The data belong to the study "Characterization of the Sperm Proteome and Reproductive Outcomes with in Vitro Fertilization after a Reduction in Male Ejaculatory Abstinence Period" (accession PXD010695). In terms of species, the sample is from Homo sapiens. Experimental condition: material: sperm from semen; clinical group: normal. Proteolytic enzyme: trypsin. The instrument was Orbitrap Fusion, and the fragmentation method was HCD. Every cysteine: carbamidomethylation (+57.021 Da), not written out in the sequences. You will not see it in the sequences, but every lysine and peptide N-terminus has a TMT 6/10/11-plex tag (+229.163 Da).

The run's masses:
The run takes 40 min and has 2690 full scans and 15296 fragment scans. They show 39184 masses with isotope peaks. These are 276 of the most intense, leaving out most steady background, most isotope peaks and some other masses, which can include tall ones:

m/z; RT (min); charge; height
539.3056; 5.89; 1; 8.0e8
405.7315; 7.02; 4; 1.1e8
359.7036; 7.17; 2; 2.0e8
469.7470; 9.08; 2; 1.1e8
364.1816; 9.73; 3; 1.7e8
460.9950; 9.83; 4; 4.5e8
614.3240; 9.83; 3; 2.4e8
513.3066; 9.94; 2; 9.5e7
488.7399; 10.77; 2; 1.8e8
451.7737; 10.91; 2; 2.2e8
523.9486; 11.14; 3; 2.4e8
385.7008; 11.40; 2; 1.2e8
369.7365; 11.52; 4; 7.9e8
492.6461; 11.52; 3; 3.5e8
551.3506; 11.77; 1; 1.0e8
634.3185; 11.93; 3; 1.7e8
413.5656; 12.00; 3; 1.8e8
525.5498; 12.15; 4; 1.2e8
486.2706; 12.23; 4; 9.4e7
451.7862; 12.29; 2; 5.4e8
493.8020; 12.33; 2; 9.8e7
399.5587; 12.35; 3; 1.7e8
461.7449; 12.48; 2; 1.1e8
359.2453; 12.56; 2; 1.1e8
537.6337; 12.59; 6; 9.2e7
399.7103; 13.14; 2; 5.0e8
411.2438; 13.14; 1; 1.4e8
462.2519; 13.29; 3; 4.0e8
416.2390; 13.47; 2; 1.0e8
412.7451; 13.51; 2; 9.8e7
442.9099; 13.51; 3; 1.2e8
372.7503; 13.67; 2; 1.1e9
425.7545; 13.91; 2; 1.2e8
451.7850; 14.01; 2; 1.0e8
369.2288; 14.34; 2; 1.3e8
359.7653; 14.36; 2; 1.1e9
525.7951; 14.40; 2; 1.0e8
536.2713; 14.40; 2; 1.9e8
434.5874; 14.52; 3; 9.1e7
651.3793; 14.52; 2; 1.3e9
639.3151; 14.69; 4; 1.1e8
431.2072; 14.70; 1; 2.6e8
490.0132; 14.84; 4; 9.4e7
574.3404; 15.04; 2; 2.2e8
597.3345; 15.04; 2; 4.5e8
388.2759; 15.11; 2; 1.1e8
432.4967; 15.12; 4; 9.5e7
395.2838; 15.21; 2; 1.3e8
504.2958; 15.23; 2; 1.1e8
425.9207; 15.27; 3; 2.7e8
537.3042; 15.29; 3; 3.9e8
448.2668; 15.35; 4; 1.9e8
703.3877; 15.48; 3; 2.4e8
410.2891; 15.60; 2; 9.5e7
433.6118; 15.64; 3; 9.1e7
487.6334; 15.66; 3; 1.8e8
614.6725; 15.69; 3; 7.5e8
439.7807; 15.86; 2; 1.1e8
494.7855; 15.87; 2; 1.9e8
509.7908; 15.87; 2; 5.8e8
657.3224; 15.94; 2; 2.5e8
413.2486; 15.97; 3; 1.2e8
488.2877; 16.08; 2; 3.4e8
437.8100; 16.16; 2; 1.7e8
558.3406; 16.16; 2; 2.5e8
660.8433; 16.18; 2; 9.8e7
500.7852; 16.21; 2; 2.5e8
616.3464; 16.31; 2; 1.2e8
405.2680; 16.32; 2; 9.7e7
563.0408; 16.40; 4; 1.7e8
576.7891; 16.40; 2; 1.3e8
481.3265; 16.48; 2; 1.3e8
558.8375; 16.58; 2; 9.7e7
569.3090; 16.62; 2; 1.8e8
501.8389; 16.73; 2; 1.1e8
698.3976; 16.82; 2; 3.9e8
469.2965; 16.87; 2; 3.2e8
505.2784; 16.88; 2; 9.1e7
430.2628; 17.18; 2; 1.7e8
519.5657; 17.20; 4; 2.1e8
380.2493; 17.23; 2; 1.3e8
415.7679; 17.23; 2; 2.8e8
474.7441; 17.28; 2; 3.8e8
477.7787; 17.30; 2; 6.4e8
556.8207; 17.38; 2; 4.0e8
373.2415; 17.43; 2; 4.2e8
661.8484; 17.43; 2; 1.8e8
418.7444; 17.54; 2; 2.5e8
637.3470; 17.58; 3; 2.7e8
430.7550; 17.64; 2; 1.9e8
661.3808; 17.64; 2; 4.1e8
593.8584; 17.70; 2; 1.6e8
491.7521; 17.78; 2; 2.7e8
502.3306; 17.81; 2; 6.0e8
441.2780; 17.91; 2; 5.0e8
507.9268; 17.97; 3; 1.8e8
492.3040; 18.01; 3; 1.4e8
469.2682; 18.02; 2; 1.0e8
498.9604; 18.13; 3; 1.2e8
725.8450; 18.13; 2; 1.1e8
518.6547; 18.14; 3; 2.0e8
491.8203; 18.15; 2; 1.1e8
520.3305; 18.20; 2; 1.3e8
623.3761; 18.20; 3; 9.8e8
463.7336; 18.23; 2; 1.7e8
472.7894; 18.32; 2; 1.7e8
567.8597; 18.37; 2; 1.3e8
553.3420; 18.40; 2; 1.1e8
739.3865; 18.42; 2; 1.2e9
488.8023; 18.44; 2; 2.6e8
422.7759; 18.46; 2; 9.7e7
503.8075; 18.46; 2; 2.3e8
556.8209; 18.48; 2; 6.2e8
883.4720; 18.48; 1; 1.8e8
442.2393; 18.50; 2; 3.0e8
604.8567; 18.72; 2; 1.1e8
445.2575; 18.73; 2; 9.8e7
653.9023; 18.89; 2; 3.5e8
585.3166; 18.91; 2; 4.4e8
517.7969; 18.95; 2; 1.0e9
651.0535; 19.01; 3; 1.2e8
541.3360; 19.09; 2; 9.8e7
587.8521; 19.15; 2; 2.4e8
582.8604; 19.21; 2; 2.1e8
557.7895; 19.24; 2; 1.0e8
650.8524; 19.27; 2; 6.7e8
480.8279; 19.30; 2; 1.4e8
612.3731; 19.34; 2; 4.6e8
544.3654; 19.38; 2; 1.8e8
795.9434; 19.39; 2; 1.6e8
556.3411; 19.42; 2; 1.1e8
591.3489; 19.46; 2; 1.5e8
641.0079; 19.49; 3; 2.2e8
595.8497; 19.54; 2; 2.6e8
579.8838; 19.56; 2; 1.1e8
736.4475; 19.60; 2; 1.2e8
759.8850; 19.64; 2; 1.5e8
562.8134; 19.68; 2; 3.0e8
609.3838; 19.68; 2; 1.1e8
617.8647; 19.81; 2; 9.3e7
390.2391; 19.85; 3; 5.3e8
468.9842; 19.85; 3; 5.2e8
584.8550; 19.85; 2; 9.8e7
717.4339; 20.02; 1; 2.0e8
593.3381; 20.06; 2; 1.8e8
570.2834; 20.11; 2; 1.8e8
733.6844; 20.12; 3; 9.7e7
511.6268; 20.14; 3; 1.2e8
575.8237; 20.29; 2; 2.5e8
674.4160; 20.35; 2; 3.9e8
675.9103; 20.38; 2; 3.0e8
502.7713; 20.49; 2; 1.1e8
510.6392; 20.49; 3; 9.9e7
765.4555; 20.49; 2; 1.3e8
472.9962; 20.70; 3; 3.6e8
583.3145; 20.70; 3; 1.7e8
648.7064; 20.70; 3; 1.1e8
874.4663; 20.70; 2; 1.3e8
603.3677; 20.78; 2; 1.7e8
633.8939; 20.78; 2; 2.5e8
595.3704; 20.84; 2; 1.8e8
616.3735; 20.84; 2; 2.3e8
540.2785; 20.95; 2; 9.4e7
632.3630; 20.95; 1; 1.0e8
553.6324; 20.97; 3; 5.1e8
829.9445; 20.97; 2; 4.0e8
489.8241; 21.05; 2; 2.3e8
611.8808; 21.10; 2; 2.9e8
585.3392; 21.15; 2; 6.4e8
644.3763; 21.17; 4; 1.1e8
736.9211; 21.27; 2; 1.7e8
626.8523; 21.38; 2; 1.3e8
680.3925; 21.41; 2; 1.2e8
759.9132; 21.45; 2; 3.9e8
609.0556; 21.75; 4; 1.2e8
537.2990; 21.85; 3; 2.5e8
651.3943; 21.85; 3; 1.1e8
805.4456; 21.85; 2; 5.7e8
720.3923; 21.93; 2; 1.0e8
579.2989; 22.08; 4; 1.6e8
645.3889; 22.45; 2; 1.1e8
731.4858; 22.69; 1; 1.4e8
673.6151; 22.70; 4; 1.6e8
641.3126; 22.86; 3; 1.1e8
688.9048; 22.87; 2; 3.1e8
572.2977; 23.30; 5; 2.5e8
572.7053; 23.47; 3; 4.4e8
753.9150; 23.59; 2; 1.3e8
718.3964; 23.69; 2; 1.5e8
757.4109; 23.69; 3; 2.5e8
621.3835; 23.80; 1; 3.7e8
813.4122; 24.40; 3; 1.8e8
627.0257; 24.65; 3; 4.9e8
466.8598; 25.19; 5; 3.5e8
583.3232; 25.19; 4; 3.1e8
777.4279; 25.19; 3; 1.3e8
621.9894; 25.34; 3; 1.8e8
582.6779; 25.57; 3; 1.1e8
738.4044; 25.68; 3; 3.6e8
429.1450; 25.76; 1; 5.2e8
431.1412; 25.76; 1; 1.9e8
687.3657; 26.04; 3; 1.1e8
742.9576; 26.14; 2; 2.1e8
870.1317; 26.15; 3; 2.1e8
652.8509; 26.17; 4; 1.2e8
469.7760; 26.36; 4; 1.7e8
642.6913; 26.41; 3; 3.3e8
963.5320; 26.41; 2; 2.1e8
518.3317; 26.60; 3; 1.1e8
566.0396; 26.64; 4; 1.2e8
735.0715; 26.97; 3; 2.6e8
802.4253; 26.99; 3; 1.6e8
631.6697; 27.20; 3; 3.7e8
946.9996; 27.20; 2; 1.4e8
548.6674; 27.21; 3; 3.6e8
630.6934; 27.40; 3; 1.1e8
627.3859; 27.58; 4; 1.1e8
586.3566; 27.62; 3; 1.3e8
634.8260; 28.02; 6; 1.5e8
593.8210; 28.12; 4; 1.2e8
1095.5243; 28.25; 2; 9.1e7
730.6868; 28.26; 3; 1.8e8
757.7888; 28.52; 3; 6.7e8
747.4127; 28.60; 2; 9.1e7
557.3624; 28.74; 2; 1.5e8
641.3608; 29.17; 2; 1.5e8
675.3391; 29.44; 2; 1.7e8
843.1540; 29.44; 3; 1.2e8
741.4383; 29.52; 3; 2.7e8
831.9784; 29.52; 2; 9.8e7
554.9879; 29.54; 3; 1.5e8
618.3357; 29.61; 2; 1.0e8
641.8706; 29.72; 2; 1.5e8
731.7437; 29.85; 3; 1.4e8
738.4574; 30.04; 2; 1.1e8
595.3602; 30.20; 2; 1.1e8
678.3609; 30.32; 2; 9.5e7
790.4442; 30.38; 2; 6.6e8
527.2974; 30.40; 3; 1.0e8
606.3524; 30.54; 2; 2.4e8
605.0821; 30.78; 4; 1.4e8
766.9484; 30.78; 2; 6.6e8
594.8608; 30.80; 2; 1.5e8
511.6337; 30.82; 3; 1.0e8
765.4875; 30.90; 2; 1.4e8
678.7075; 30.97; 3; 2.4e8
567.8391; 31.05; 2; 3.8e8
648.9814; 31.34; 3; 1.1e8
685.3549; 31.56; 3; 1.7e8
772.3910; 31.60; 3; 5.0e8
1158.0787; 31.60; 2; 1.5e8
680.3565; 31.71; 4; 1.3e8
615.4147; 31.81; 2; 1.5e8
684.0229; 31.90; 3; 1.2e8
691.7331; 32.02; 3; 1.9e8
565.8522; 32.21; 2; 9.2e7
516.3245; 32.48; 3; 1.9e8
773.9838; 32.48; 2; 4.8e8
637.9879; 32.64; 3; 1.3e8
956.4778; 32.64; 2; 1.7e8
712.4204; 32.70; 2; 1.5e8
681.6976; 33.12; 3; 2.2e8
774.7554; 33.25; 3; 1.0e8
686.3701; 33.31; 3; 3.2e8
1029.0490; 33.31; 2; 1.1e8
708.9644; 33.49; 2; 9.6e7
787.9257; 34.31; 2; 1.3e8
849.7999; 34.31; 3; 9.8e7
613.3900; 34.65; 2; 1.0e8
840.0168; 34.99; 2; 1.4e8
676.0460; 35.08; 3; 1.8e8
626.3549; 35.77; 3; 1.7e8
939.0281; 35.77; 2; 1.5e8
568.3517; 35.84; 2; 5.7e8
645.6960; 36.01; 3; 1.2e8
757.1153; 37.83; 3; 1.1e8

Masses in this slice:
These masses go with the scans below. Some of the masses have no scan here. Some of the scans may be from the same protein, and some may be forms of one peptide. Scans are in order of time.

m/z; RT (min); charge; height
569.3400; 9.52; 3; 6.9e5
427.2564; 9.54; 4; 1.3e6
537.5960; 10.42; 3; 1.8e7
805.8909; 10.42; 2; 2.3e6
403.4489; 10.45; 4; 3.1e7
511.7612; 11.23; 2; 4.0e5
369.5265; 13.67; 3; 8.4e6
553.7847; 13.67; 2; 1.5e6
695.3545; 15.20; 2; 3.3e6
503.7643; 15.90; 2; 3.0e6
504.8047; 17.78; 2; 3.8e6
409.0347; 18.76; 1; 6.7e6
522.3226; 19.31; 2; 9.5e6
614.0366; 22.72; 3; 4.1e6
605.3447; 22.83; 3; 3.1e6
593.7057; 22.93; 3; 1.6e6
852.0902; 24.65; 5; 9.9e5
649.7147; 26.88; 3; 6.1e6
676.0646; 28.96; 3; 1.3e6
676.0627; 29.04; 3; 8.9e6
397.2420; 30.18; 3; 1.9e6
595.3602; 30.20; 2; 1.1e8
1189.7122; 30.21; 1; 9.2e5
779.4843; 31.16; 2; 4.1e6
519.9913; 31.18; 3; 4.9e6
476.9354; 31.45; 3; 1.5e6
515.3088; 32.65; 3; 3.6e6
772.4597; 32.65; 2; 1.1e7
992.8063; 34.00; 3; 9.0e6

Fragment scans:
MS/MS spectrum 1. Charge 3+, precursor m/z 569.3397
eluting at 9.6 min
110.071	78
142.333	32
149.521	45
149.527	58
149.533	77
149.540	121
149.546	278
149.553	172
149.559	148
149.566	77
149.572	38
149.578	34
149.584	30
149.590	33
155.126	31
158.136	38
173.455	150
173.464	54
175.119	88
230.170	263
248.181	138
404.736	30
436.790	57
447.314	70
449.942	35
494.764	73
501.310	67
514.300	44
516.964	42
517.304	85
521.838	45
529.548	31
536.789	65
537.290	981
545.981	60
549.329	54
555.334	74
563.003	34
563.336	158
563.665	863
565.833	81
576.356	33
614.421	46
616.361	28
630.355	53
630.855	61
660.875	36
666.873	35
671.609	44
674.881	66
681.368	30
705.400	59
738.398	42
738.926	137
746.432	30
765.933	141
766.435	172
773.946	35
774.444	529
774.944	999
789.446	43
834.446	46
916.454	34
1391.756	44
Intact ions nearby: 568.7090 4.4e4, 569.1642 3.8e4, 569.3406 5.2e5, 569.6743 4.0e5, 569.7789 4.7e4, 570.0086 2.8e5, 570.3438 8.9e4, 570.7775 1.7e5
Fragment ions:
ion	m/z
y2	447.31
y3	576.36
y4	705.40
y5	834.45
y7(2+)	660.88
b3(2+)	436.79
b4(2+)	501.31
b5(2+)	565.83
b6(2+)	630.36
prec-H2O(3+)	563.34
prec-NH3(3+)	563.67
whole tag	230.17
b6(2+)+i	630.86
Match: RKEEEEAK
Confidence: very strong, 99%
From: NudC domain-containing protein 3 (NUDCD3, Q8IVD9) (or a close relative)

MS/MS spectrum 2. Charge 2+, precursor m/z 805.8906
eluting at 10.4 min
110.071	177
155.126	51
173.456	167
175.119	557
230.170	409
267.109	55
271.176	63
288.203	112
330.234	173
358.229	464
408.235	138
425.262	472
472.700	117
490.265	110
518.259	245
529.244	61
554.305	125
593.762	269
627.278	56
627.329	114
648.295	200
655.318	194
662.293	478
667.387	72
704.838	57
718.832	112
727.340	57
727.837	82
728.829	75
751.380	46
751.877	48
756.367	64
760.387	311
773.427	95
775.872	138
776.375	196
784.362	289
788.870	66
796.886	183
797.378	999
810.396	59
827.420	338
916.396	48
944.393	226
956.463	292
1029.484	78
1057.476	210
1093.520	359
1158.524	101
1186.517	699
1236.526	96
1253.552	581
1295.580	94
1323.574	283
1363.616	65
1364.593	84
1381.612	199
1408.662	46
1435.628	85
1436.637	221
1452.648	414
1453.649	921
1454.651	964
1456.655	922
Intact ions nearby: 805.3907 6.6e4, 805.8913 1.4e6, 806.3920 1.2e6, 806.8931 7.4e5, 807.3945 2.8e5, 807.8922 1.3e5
Fragment ions:
ion	m/z
y1	175.12
y2	288.20
y3	425.26
y4	554.31
y5	667.39
y6	827.42
y7	956.46
y8	1093.52
y9	1253.55
y9(2+)	627.28
b1	358.23
b2	518.26
b3	655.32
b4	784.36
b5	944.39
b5(2+)	472.70
b6	1057.48
b6(2+)	529.24
b7	1186.52
b7(2+)	593.76
b8	1323.57
b8(2+)	662.29
b9(2+)	718.83
y2-NH3	271.18
y3-NH3	408.24
y6-NH3	810.40
y9-NH3	1236.53
a1	330.23
a2	490.27
a3	627.33
a4	756.37
a5	916.40
a6	1029.48
a7	1158.52
a8	1295.58
prec-H2O(2+)	796.89
prec-NH3(2+)	797.38
int. HE	267.11
Imm-H	110.07
whole tag	230.17
Match: QCHECIEHIR
Confidence: very strong, 99%
From: Probable serine carboxypeptidase CPVL (CPVL, Q9H3G5)

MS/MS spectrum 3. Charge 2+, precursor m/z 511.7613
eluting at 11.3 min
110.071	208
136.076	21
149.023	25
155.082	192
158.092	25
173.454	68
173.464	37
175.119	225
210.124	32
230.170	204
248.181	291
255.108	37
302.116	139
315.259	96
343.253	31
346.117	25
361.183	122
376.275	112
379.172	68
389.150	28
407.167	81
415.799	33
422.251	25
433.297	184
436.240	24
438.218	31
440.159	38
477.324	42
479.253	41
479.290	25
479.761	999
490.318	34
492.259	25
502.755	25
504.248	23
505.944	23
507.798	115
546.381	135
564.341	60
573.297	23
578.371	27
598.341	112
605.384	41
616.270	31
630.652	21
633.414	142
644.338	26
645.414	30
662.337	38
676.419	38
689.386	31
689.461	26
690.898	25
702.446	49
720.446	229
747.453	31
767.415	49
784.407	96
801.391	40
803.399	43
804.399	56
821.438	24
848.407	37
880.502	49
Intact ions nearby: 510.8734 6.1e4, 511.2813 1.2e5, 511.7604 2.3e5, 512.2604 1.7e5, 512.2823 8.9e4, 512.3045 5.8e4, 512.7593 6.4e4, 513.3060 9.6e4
Fragment ions:
ion	m/z
y1	175.12
y3	361.18
b1	343.25
b4	662.34
b6	848.41
y1-NH3	158.09
y6-CH4SO	616.27
b4-CH4SO	598.34
b6-CH4SO	784.41
a1	315.26
prec-CH4SO(2+)	479.76
prec-H2O(2+)	502.76
whole tag	230.17
Match: IM(+15.99)GDADR
Confidence: strong, 85%
From: Nuclease EXOG, mitochondrial (EXOG, Q9Y2C4)

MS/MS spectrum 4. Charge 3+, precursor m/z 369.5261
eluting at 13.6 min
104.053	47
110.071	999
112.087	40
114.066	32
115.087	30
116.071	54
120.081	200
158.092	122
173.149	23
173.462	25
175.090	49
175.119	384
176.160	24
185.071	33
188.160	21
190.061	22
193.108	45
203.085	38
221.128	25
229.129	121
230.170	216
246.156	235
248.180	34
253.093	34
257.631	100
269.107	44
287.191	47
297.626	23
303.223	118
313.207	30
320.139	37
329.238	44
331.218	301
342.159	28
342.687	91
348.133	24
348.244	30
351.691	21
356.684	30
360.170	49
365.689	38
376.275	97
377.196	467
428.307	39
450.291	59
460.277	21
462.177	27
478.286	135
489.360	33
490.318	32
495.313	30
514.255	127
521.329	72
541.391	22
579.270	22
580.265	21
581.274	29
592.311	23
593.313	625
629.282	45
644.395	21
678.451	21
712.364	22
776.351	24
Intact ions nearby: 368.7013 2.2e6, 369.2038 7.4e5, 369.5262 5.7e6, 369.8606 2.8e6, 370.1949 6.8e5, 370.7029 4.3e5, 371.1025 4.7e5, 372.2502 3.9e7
Fragment ions:
ion	m/z
y1	175.12
y2	246.16
y3	377.20
y4	514.26
y4(2+)	257.63
y5	629.28
y6	776.35
b1	331.22
b2	478.29
b3	593.31
b4(2+)	365.69
y1-NH3	158.09
y2-NH3	229.13
y3-NH3	360.17
b2-H2O	460.28
b4-H2O	712.36
b4-H2O(2+)	356.68
a1	303.22
a2	450.29
int. MA-CO	175.09
int. MA	203.09
int. DH	253.09
int. HM	269.11
Imm-M	104.05
Imm-H	110.07
Imm-R-NH3	112.09
Imm-F	120.08
whole tag	230.17
Match: TFDHMAR
Confidence: very strong, 99%
From: NudC domain-containing protein 3 (NUDCD3, Q8IVD9)

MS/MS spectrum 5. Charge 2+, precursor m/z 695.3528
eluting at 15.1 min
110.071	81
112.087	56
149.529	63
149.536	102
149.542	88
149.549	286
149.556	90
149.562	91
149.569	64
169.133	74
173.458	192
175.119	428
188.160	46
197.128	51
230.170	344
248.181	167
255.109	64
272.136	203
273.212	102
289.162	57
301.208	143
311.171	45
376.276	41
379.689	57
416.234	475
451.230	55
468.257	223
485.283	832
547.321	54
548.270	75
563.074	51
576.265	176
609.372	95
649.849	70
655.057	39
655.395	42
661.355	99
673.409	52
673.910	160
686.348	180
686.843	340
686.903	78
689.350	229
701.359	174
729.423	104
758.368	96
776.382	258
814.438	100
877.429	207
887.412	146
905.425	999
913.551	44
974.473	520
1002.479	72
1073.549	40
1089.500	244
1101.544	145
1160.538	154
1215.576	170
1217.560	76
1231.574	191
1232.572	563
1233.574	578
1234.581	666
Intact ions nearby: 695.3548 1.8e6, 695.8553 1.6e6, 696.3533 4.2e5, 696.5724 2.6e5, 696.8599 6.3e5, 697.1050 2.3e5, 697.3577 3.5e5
Fragment ions:
ion	m/z
y1	175.12
y2	289.16
y4	485.28
y6	701.36
y7	814.44
y8	974.47
y9	1089.50
b1	301.21
b2	416.23
b3	576.27
b4	689.35
b5	776.38
b6	905.43
b7	1002.48
b8	1101.54
y2-NH3	272.14
y4-NH3	468.26
b5-H2O	758.37
b6-H2O	887.41
a1	273.21
a3	548.27
a4	661.36
a6	877.43
a8	1073.55
prec-H2O(2+)	686.35
prec-NH3(2+)	686.84
int. PV-CO	169.13
int. PV	197.13
int. PVN	311.17
Imm-R-NH3	112.09
whole tag	230.17
Match: ADCISEPVNR
Confidence: very strong, 99%
From: Glycerol-3-phosphate dehydrogenase, mitochondrial (GPD2, P43304)

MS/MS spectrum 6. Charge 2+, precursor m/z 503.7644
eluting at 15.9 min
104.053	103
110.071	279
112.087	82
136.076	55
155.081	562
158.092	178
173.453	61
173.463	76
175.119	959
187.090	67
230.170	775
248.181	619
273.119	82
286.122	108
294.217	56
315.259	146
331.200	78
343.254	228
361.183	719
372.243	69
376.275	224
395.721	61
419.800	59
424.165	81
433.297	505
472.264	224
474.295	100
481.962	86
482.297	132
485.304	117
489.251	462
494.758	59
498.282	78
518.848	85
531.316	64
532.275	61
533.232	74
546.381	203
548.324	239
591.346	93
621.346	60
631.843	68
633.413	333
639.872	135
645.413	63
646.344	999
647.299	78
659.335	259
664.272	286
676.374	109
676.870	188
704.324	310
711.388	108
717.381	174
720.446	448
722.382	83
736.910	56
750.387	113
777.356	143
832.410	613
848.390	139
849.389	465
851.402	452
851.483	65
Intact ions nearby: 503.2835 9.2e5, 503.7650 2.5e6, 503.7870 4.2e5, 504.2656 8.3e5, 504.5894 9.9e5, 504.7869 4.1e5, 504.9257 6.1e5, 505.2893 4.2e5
Against scan 3, this peptide measures about 15.99 Da lighter. The peaks in common include scan 3's b1, y1 and y3. Moved by the same mass: scan 3's b4 to 646.34, b6 to 832.41.
Fragment ions:
ion	m/z
y1	175.12
y3	361.18
y5	533.23
y6	664.27
b1	343.25
b2	474.30
b3	531.32
b4	646.34
b5	717.38
b6	832.41
y1-NH3	158.09
y2-NH3	273.12
a1	315.26
prec-H2O(2+)	494.76
Imm-M	104.05
Imm-R-NH3	112.09
whole tag	230.17
Match: IMGDADR
Confidence: very strong, 99%
From: Nuclease EXOG, mitochondrial (EXOG, Q9Y2C4)

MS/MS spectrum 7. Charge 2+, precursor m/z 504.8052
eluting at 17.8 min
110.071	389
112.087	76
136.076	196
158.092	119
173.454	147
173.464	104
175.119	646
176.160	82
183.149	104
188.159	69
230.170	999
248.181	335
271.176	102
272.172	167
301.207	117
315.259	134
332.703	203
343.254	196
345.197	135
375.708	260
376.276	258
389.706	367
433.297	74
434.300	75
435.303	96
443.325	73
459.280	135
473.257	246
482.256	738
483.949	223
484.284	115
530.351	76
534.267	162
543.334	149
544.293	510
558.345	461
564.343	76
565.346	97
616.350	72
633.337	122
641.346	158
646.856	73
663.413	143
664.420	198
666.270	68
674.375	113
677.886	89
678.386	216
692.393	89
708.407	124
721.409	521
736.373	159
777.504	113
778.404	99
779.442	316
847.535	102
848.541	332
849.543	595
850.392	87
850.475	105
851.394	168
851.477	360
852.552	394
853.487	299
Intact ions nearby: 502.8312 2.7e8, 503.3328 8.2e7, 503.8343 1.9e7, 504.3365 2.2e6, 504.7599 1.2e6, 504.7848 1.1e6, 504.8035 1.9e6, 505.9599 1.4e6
Fragment ions:
ion	m/z
y1	175.12
y6	708.41
b1	301.21
b3	459.28
b4	558.35
b5	721.41
y1-NH3	158.09
y2-NH3	271.18
a4	530.35
Imm-R-NH3	112.09
Imm-Y	136.08
whole tag	230.17
Match: AASVYIR
Confidence: very strong, 98%
From: WD repeat-containing protein 19 (WDR19, Q8NEZ3)

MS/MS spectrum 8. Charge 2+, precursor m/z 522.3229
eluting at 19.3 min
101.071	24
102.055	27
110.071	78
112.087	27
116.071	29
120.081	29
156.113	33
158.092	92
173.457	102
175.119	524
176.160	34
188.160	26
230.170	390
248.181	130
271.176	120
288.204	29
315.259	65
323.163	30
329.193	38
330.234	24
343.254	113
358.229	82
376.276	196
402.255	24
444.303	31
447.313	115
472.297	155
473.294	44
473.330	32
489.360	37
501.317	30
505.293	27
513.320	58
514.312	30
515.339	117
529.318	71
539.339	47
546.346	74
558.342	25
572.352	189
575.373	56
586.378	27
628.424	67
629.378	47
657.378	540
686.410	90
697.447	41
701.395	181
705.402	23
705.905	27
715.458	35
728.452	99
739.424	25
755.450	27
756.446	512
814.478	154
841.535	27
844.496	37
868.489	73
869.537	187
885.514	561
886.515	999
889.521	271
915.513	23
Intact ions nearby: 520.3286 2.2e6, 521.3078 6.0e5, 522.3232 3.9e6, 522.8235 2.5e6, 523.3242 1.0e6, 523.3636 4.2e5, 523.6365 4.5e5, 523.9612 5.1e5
Fragment ions:
ion	m/z
y1	175.12
y2	288.20
y5	572.35
y6	701.40
b1	343.25
b2	472.30
b3	529.32
b4	657.38
b5	756.45
b6	869.54
y1-NH3	158.09
y2-NH3	271.18
b5-NH3	739.42
a1	315.26
a2	444.30
a4	629.38
a5	728.45
a6	841.54
prec-H2O(2+)	513.32
Imm-Q	101.07
Imm-E	102.06
Imm-R-NH3	112.09
whole tag	230.17
Match: LEGQVLR
Confidence: very strong, 99%
From: Leucine-rich repeat flightless-interacting protein 2 (LRRFIP2, Q9Y608)

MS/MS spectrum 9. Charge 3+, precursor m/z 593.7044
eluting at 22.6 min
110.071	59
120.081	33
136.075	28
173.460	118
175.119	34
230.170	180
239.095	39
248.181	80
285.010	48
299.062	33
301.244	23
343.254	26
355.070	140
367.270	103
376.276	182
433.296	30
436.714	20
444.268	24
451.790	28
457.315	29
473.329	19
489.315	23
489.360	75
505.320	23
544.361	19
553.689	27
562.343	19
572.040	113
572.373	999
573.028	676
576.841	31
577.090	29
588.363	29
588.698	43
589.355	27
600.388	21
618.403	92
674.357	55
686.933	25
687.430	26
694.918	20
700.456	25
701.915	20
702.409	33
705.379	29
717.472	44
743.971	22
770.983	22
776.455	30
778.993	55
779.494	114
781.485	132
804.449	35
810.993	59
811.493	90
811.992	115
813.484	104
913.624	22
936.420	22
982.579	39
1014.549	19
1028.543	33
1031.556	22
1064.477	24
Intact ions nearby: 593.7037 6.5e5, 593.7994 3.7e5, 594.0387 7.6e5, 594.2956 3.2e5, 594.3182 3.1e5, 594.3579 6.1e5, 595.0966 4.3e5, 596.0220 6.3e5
Fragment ions:
ion	m/z
y1	376.28
y2(2+)	367.27
b1	343.25
b4	705.38
b7-CH4SO	982.58
prec-CH4SO(3+)	572.37
whole tag	230.17
Match: LSQM(+15.99)ILDKK
Confidence: strong, 90%
From: 26S proteasome non-ATPase regulatory subunit 11 (PSMD11, O00231)
Looks chimeric with: ITDDM(+15.99)DQVELK, 3+, precursor 594.32. Ions: y2 489.36, y3 618.40, b4 674.36, y4 717.47, b6 936.42, b7 1064.48

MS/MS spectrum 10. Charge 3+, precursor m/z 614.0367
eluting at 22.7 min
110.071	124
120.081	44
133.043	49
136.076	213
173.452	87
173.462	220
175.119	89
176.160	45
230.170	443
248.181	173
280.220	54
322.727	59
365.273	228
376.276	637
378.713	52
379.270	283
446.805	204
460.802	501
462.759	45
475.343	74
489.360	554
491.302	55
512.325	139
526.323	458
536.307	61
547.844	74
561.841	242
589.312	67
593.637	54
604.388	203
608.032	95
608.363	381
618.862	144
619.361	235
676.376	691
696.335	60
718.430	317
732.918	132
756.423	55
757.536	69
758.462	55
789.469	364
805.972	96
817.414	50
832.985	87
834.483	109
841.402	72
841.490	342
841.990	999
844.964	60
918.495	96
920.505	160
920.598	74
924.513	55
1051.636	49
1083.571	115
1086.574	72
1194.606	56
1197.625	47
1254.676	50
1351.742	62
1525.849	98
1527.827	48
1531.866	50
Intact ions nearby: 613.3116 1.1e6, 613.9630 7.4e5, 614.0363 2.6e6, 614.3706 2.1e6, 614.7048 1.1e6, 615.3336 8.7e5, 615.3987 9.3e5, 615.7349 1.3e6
Fragment ions:
ion	m/z
y1	376.28
y2	489.36
y3	604.39
y4	718.43
y5	789.47
y6	920.51
y7	1083.57
b2(2+)	322.73
b3	757.54
b3(2+)	379.27
b4	920.60
b4(2+)	460.80
b5	1051.64
b5(2+)	526.32
b6(2+)	561.84
b7(2+)	618.86
b8	1351.74
b8(2+)	676.38
b9(2+)	732.92
prec-H2O(3+)	608.03
prec-NH3(3+)	608.36
Imm-Y	136.08
whole tag	230.17
Match: KGLYMANDLK
Confidence: very strong, 99%
From: Glutathione S-transferase kappa 1 (GSTK1, Q9Y2Q3)

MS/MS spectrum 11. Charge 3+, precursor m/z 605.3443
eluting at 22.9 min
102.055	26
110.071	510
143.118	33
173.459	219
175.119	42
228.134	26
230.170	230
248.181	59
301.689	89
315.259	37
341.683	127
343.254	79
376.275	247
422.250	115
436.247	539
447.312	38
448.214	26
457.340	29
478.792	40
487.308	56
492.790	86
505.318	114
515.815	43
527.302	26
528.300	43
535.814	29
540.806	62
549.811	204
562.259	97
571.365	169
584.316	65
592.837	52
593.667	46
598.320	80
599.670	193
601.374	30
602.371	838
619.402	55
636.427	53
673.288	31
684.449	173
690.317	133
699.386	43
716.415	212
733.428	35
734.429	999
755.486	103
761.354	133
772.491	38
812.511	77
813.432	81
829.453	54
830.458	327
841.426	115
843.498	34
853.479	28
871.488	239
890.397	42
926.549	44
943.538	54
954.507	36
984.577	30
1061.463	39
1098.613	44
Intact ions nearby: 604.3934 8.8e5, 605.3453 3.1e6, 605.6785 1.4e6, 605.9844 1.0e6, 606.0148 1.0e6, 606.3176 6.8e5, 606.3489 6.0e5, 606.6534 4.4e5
Fragment ions:
ion	m/z
y1	376.28
y2	505.32
y3	602.37
y3(2+)	301.69
y4	716.42
y5	830.46
y6	943.54
y7(2+)	540.81
y8(2+)	598.32
b1	343.25
b3	619.40
b4	734.43
b5	871.49
b5(2+)	436.25
b6	984.58
b6(2+)	492.79
b7	1098.61
b7(2+)	549.81
y2-H2O	487.31
y4-NH3	699.39
y5-NH3	813.43
b5-H2O	853.48
a1	315.26
a5	843.50
prec-NH3(3+)	599.67
int. LN	228.13
Imm-E	102.06
Imm-H	110.07
whole tag	230.17
Match: IYLDHLNNPEK
Confidence: very strong, 99%
From: WD repeat-containing protein 19 (WDR19, Q8NEZ3)
Looks chimeric with: VLELAGNEAQNSGER, 3+, precursor 605.99. Ions: y1 175.12, y4 448.21, y5 562.26, b3 571.37, b4 684.45, y6 690.32, b5 755.49, y7 761.35, b6 812.51, y8 890.40, b7 926.55, y10 1061.46

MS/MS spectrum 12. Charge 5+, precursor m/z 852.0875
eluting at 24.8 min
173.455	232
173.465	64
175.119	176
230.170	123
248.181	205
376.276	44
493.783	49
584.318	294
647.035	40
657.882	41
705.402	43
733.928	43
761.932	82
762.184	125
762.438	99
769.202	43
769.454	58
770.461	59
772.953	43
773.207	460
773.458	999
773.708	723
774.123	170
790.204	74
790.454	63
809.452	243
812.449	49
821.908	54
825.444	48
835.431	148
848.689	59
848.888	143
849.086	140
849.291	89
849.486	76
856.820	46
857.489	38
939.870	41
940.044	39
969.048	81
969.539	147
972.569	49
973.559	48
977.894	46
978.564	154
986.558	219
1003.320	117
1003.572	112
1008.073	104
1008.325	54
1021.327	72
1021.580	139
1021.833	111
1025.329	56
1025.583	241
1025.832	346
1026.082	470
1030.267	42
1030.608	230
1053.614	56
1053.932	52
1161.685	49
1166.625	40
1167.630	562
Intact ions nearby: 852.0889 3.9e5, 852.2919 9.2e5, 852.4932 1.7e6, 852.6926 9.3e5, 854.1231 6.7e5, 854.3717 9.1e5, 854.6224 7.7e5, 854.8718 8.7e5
Fragment ions: none made
Match: no reliable match

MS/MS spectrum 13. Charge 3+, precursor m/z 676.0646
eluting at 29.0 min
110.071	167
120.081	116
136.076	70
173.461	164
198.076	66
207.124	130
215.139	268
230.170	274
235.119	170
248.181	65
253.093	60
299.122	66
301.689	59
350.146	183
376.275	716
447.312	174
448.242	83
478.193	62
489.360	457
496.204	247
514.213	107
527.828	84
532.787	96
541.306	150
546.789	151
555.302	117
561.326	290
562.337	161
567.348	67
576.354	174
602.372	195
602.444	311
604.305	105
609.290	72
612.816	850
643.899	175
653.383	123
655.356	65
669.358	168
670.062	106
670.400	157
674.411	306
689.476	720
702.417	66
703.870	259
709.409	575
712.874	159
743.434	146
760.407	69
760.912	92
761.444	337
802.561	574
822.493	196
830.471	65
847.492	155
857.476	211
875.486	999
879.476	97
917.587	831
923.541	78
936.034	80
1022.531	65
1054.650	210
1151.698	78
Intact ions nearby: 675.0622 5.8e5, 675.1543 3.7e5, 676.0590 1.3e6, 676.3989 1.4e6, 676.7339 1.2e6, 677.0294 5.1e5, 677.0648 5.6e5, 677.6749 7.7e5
Fragment ions:
ion	m/z
y1	376.28
y2	489.36
y3	602.44
y4	689.48
y5	802.56
y6	917.59
y7	1054.65
y7(2+)	527.83
y8	1151.70
y8(2+)	576.35
b2	448.24
b3	561.33
b4	674.41
b5	761.44
b6	875.49
b8(2+)	555.30
b9(2+)	612.82
b10(2+)	669.36
b11(2+)	712.87
y8-H2O(2+)	567.35
b5-H2O	743.43
b6-H2O	857.48
b8-NH3(2+)	546.79
b9-NH3(2+)	604.31
b11-H2O(2+)	703.87
b12-H2O(2+)	760.41
a6	847.49
prec-H2O(3+)	670.06
int. PH-CO	207.12
int. PH	235.12
int. HD	253.09
int. PHD	350.15
Imm-H	110.07
whole tag	230.17
prec-H2O(3+)+i	670.40
b12-H2O(2+)+i	760.91
Match: SMLLSNPHDLSLLK
Confidence: very strong, 99%
From: Protein DDI1 homolog 1 (DDI1, Q8WTU0)

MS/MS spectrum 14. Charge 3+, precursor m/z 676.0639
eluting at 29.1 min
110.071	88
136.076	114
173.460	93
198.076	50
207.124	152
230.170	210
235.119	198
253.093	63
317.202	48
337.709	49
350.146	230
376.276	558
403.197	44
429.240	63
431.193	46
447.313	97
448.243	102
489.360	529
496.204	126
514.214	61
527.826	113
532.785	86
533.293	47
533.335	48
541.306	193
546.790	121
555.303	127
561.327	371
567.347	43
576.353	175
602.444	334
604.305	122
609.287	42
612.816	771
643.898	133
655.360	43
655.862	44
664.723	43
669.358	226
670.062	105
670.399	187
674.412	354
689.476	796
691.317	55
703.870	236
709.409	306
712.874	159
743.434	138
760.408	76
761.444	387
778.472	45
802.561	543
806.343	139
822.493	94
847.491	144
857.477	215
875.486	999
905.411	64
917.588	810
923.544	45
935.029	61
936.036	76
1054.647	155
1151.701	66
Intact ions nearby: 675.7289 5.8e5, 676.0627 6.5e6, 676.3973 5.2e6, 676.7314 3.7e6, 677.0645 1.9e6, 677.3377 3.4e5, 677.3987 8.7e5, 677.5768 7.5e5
Same precursor as scan 13 and at about the same time. Shared peaks include scan 13's y3, y4, y5, y6, y7, y7(2+), y8 and y8(2+).
Fragment ions:
ion	m/z
y1	376.28
y2	489.36
y3	602.44
y4	689.48
y5	802.56
y6	917.59
y7	1054.65
y7(2+)	527.83
y8	1151.70
y8(2+)	576.35
b1	317.20
b2	448.24
b3	561.33
b4	674.41
b5	761.44
b6	875.49
b8(2+)	555.30
b9(2+)	612.82
b10(2+)	669.36
b11(2+)	712.87
y8-H2O(2+)	567.35
b5-H2O	743.43
b6-H2O	857.48
b8-NH3(2+)	546.79
b9-NH3(2+)	604.31
b11-H2O(2+)	703.87
b12-H2O(2+)	760.41
a3	533.34
a6	847.49
prec-H2O(3+)	670.06
int. PH-CO	207.12
int. PH	235.12
int. HD	253.09
int. PHD	350.15
Imm-H	110.07
whole tag	230.17
prec-H2O(3+)+i	670.40
Match: SMLLSNPHDLSLLK
Confidence: very strong, 99%
From: Protein DDI1 homolog 1 (DDI1, Q8WTU0)

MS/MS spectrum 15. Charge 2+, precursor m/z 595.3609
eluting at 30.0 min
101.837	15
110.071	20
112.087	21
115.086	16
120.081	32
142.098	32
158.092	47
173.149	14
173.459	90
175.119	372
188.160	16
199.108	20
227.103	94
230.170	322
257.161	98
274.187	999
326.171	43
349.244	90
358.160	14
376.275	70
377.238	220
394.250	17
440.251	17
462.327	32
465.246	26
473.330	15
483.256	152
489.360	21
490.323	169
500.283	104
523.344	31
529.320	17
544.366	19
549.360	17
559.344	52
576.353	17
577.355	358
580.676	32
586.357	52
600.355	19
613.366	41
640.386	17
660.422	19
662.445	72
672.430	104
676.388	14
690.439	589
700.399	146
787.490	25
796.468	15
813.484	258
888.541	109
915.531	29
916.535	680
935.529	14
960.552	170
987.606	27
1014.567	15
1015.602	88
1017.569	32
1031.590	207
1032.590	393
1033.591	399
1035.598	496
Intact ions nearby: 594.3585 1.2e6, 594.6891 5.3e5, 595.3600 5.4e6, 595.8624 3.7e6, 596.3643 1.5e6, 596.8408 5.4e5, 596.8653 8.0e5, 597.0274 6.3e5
Fragment ions:
ion	m/z
y1	175.12
y2	274.19
y4	500.28
y5	613.37
y6	700.40
y7	813.48
b1	377.24
b2	490.32
b3	577.36
b4	690.44
b5	787.49
b6	916.54
b7	1015.60
y1-NH3	158.09
y2-NH3	257.16
y4-NH3	483.26
b3-H2O	559.34
b4-H2O	672.43
a1	349.24
a2	462.33
a3	549.36
a4	662.45
a6	888.54
a7	987.61
prec-H2O(2+)	586.36
int. PE-CO	199.11
int. PE	227.10
int. PEV	326.17
Imm-R-NH3	112.09
Imm-F	120.08
whole tag	230.17
Match: FLSLPEVR
Confidence: very strong, 99%
From: Probable serine carboxypeptidase CPVL (CPVL, Q9H3G5)

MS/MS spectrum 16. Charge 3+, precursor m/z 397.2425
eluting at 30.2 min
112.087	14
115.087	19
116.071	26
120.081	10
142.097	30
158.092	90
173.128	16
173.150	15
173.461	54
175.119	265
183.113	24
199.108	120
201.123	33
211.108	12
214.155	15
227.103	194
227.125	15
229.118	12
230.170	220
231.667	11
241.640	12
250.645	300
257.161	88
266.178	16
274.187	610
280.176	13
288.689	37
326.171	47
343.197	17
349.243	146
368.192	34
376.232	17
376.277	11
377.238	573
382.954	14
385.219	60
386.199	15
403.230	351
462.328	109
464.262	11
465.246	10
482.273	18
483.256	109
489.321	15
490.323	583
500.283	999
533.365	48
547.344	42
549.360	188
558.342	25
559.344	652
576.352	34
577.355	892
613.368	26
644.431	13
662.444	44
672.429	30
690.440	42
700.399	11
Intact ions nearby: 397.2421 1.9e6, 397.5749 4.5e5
The same neutral mass as scan 15, in a different charge state and at about the same time. The peaks in common include that scan's b2, b3, b4, y1, y2, y4, y5 and y6.
Fragment ions:
ion	m/z
y1	175.12
y2	274.19
y3	403.23
y4	500.28
y4(2+)	250.65
y5	613.37
y6	700.40
b1	377.24
b2	490.32
b3	577.36
b4	690.44
y1-NH3	158.09
y2-NH3	257.16
y3-H2O	385.22
y3-NH3	386.20
y4-H2O	482.27
y4-NH3	483.26
y4-H2O(2+)	241.64
b3-H2O	559.34
b4-H2O	672.43
a1	349.24
a2	462.33
a3	549.36
a4	662.44
int. LS-CO	173.13
int. LS-H2O	183.11
int. PE-CO	199.11
int. LS	201.12
int. EV-H2O	211.11
int. PE	227.10
int. EV	229.12
int. PEV	326.17
Imm-R-NH3	112.09
Imm-F	120.08
whole tag	230.17
Match: FLSLPEVR
Confidence: very strong, 99%
From: Probable serine carboxypeptidase CPVL (CPVL, Q9H3G5)

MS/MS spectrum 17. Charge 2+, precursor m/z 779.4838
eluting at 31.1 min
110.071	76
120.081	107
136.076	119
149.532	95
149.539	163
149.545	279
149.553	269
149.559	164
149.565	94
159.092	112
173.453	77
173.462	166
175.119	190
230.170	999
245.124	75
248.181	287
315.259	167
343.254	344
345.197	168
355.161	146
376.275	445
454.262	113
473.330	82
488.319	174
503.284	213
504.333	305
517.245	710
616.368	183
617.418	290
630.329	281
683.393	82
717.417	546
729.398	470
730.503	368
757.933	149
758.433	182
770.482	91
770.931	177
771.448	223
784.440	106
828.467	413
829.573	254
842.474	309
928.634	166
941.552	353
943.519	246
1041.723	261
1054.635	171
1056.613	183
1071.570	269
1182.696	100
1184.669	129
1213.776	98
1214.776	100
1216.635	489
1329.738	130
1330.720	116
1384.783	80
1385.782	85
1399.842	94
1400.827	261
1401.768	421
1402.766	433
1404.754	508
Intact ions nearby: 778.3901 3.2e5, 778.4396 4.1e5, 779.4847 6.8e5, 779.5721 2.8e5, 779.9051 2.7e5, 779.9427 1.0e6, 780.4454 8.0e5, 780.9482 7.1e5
Fragment ions:
ion	m/z
y1	376.28
y2	504.33
y3	617.42
y4	730.50
y5	829.57
y6	928.63
y7	1041.72
y9	1213.78
b1	345.20
b3	517.25
b4	630.33
b5	729.40
b6	828.47
b7	941.55
b8	1054.64
b9	1182.70
prec-H2O(2+)	770.48
whole tag	230.17
y9+i	1214.78
Match: DGDIVVLLQK
Confidence: very strong, 99%
From: Protein DDI1 homolog 1 (DDI1, Q8WTU0)

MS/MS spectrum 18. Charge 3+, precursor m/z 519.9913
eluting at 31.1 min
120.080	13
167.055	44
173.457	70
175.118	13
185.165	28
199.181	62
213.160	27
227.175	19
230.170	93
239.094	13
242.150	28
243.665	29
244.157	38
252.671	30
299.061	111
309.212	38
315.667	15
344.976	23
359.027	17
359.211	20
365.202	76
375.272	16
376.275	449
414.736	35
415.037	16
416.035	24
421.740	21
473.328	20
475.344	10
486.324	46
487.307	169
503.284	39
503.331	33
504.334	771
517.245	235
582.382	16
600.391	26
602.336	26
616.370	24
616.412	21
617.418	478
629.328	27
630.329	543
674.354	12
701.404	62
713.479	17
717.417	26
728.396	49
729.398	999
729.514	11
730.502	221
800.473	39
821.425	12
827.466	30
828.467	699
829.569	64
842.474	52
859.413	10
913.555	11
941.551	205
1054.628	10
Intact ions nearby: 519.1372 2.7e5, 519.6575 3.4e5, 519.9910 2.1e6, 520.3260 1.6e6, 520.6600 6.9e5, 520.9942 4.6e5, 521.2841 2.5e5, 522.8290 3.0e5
The same neutral mass as scan 17, at another charge and at about the same time. Recurring here: that scan's b6, b7, b8, y1, y2, y3, y4 and y5.
Fragment ions:
ion	m/z
y1	376.28
y2	504.33
y2(2+)	252.67
y3	617.42
y3(2+)	309.21
y4	730.50
y5	829.57
b3	517.25
b4	630.33
b5	729.40
b6	828.47
b7	941.55
b8	1054.63
y2-H2O	486.32
y2-NH3	487.31
y2-NH3(2+)	244.16
y3-NH3	600.39
y4-NH3	713.48
a4	602.34
a5	701.40
a6	800.47
a7	913.56
int. IV-CO	185.17
int. LL-CO	199.18
int. IV	213.16
int. LL	227.18
int. LQ	242.15
whole tag	230.17
Match: DGDIVVLLQK
Confidence: very strong, 99%
From: Protein DDI1 homolog 1 (DDI1, Q8WTU0)

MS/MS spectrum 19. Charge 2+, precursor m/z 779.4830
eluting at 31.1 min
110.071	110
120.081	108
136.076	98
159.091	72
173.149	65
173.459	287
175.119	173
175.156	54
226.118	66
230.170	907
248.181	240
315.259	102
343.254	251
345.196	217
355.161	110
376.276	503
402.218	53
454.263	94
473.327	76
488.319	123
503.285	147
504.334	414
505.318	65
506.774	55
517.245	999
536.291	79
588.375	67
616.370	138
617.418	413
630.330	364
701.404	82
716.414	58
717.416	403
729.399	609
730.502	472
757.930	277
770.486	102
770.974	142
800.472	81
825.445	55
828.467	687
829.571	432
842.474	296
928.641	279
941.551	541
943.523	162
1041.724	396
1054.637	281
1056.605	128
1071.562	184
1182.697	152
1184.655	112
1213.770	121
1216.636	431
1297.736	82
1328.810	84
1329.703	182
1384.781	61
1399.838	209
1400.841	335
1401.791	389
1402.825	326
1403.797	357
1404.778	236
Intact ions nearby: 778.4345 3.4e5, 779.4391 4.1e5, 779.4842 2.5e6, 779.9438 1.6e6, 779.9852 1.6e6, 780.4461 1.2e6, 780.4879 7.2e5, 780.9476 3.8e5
Same neutral mass as scan 18, at another charge and at about the same time. Shared peaks include scan 18's b6, b7, b8, y1, y2, y3, y4 and y5.
Fragment ions:
ion	m/z
y1	376.28
y2	504.33
y3	617.42
y4	730.50
y5	829.57
y6	928.64
y7	1041.72
y9	1213.77
b1	345.20
b2	402.22
b3	517.25
b4	630.33
b5	729.40
b6	828.47
b7	941.55
b8	1054.64
b9	1182.70
a5	701.40
a6	800.47
prec-H2O(2+)	770.49
prec-NH3(2+)	770.97
whole tag	230.17
Match: DGDIVVLLQK
Confidence: very strong, 99%
From: Protein DDI1 homolog 1 (DDI1, Q8WTU0)

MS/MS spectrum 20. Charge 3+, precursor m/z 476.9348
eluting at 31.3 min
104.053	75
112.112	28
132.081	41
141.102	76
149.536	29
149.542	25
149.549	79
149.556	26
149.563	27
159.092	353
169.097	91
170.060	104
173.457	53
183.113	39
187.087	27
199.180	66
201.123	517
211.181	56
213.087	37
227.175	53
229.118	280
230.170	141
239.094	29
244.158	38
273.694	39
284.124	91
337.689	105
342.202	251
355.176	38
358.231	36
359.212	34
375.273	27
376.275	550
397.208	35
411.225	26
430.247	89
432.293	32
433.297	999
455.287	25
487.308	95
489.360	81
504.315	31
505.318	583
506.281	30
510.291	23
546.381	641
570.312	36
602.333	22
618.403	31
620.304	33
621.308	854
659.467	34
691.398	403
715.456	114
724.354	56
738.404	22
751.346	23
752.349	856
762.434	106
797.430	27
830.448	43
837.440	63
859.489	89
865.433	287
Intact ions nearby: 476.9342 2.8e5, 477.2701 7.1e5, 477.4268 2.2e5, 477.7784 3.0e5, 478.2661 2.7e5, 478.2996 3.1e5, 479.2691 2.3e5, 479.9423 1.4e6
Fragment ions: none made
Match: no peptide assigned

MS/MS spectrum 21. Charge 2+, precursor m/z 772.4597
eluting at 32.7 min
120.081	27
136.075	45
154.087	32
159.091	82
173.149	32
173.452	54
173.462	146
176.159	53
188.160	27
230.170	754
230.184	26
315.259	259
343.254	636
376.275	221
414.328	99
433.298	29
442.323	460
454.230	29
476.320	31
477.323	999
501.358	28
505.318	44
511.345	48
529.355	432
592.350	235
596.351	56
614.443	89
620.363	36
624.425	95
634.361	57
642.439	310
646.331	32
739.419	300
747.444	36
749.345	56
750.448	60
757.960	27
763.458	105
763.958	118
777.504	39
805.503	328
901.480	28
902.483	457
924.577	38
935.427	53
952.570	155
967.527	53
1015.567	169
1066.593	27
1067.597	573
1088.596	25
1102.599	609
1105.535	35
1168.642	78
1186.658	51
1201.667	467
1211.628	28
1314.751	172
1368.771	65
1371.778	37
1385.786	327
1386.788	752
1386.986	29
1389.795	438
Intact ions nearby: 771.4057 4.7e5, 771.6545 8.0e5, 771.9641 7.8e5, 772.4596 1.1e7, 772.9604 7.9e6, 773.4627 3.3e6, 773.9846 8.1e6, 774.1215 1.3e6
Fragment ions:
ion	m/z
y1	376.28
y2	477.32
y3	592.35
y4	739.42
y5	902.48
y6	1015.57
y7	1102.60
y8	1201.67
b1	343.25
b2	442.32
b3	529.36
b4	642.44
b5	805.50
b6	952.57
b7	1067.60
b8	1168.64
b3-H2O	511.35
b4-H2O	624.43
a1	315.26
a2	414.33
a3	501.36
a4	614.44
a5	777.50
a6	924.58
prec-H2O(2+)	763.46
Imm-F	120.08
Imm-Y	136.08
whole tag	230.17
prec-H2O(2+)+i	763.96
Match: LVSLYFDTK
Confidence: very strong, 99%
From: 26S proteasome non-ATPase regulatory subunit 11 (PSMD11, O00231)

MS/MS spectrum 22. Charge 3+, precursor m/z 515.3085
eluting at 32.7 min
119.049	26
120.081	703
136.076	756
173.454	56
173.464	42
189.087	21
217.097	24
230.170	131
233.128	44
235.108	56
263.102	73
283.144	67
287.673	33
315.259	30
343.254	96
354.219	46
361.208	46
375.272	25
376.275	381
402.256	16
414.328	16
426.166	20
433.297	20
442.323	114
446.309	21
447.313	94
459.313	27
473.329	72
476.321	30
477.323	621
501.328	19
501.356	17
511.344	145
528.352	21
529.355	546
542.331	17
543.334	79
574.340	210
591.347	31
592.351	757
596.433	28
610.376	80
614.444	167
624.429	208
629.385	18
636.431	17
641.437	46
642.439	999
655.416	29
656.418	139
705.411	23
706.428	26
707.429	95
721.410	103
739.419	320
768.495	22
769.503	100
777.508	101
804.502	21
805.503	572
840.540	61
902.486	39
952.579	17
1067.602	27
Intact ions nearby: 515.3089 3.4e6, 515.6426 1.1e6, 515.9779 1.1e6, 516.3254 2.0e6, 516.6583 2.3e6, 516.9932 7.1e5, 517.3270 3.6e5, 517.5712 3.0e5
Same neutral mass as scan 21, at another charge and at about the same time. Recurring here: scan 21's b5, b6, b7, y1, y2, y3, y4 and y5.
Fragment ions:
ion	m/z
y1	376.28
y2	477.32
y3	592.35
y4	739.42
y5	902.49
b1	343.25
b2	442.32
b3	529.36
b4	642.44
b5	805.50
b6	952.58
b7	1067.60
y2-H2O	459.31
y3-H2O	574.34
y3-H2O(2+)	287.67
y4-H2O	721.41
y4-H2O(2+)	361.21
b3-H2O	511.34
b4-H2O	624.43
a1	315.26
a2	414.33
a3	501.36
a4	614.44
a5	777.51
int. FD-CO	235.11
int. FD	263.10
int. YFD	426.17
Imm-F	120.08
Imm-Y	136.08
whole tag	230.17
Match: LVSLYFDTK
Confidence: very strong, 99%
From: 26S proteasome non-ATPase regulatory subunit 11 (PSMD11, O00231)

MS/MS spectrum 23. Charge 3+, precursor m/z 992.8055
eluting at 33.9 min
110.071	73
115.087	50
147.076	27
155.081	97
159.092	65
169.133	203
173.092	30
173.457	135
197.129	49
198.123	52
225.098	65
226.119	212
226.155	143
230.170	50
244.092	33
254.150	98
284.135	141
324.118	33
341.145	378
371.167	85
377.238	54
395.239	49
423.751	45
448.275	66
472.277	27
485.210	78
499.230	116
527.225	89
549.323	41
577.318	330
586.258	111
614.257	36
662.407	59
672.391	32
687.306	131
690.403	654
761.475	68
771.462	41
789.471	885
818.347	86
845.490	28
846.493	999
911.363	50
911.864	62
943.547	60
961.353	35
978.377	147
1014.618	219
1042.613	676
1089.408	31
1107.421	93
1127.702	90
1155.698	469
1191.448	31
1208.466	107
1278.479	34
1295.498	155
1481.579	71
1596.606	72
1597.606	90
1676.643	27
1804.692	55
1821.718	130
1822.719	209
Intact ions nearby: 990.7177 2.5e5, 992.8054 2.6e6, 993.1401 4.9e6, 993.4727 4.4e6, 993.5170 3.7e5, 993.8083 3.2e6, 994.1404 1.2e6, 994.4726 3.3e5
Fragment ions: none made
Match: not identified

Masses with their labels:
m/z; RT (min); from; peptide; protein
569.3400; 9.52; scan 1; RKEEEEAK; NUDCD3 (or a close relative)
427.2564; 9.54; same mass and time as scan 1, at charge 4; RKEEEEAK; NUDCD3 (or a close relative)
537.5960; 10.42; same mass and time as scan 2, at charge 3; QCHECIEHIR; CPVL
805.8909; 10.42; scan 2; QCHECIEHIR; CPVL
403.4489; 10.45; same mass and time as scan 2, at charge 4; QCHECIEHIR; CPVL
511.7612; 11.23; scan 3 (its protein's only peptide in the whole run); IM(+15.99)GDADR; EXOG (rests on one peptide)
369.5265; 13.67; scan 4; TFDHMAR; NUDCD3
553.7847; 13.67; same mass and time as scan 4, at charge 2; TFDHMAR; NUDCD3
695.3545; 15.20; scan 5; ADCISEPVNR; GPD2
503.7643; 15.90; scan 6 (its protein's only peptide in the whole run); IMGDADR; EXOG (rests on one peptide)
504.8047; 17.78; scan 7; AASVYIR; WDR19
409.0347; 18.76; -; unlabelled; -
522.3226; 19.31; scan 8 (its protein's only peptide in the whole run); LEGQVLR; LRRFIP2 (rests on one peptide)
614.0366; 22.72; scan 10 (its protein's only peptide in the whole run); KGLYMANDLK; GSTK1 (rests on one peptide)
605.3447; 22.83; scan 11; IYLDHLNNPEK; WDR19
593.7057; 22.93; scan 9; LSQM(+15.99)ILDKK; PSMD11
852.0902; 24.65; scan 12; unlabelled; -
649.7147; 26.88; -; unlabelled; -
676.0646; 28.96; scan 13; SMLLSNPHDLSLLK; DDI1
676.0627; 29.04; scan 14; SMLLSNPHDLSLLK; DDI1
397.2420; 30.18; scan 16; FLSLPEVR; CPVL
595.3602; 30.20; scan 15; FLSLPEVR; CPVL
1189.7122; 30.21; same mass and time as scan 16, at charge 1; FLSLPEVR; CPVL
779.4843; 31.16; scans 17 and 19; DGDIVVLLQK; DDI1
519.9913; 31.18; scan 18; DGDIVVLLQK; DDI1
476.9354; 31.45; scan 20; unlabelled; -
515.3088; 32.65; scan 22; LVSLYFDTK; PSMD11
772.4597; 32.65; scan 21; LVSLYFDTK; PSMD11
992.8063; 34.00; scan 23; unlabelled; -

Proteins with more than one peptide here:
- Scans 1 and 4: 2 peptides of NudC domain-containing protein 3 (NUDCD3, Q8IVD9). These scans cover residues 68-74 and 90-97 of its 361 residues. 1 of the peptides could also come from a close relative.
- Scans 2, 15 and 16: 2 peptides of Probable serine carboxypeptidase CPVL (CPVL, Q9H3G5). These scans cover residues 270-279 and 332-339 of its 476 residues.
- Scans 7 and 11: 2 peptides of WD repeat-containing protein 19 (WDR19, Q8NEZ3). These scans cover residues 872-878 and 930-940 of its 1342 residues.
- Scans 9, 21 and 22: 2 peptides of 26S proteasome non-ATPase regulatory subunit 11 (PSMD11, O00231). These scans cover residues 133-141 and 365-373 of its 422 residues.
- Scans 13, 14, 17, 18 and 19: 2 peptides of Protein DDI1 homolog 1 (DDI1, Q8WTU0). These scans cover residues 68-77 and 148-161 of its 396 residues.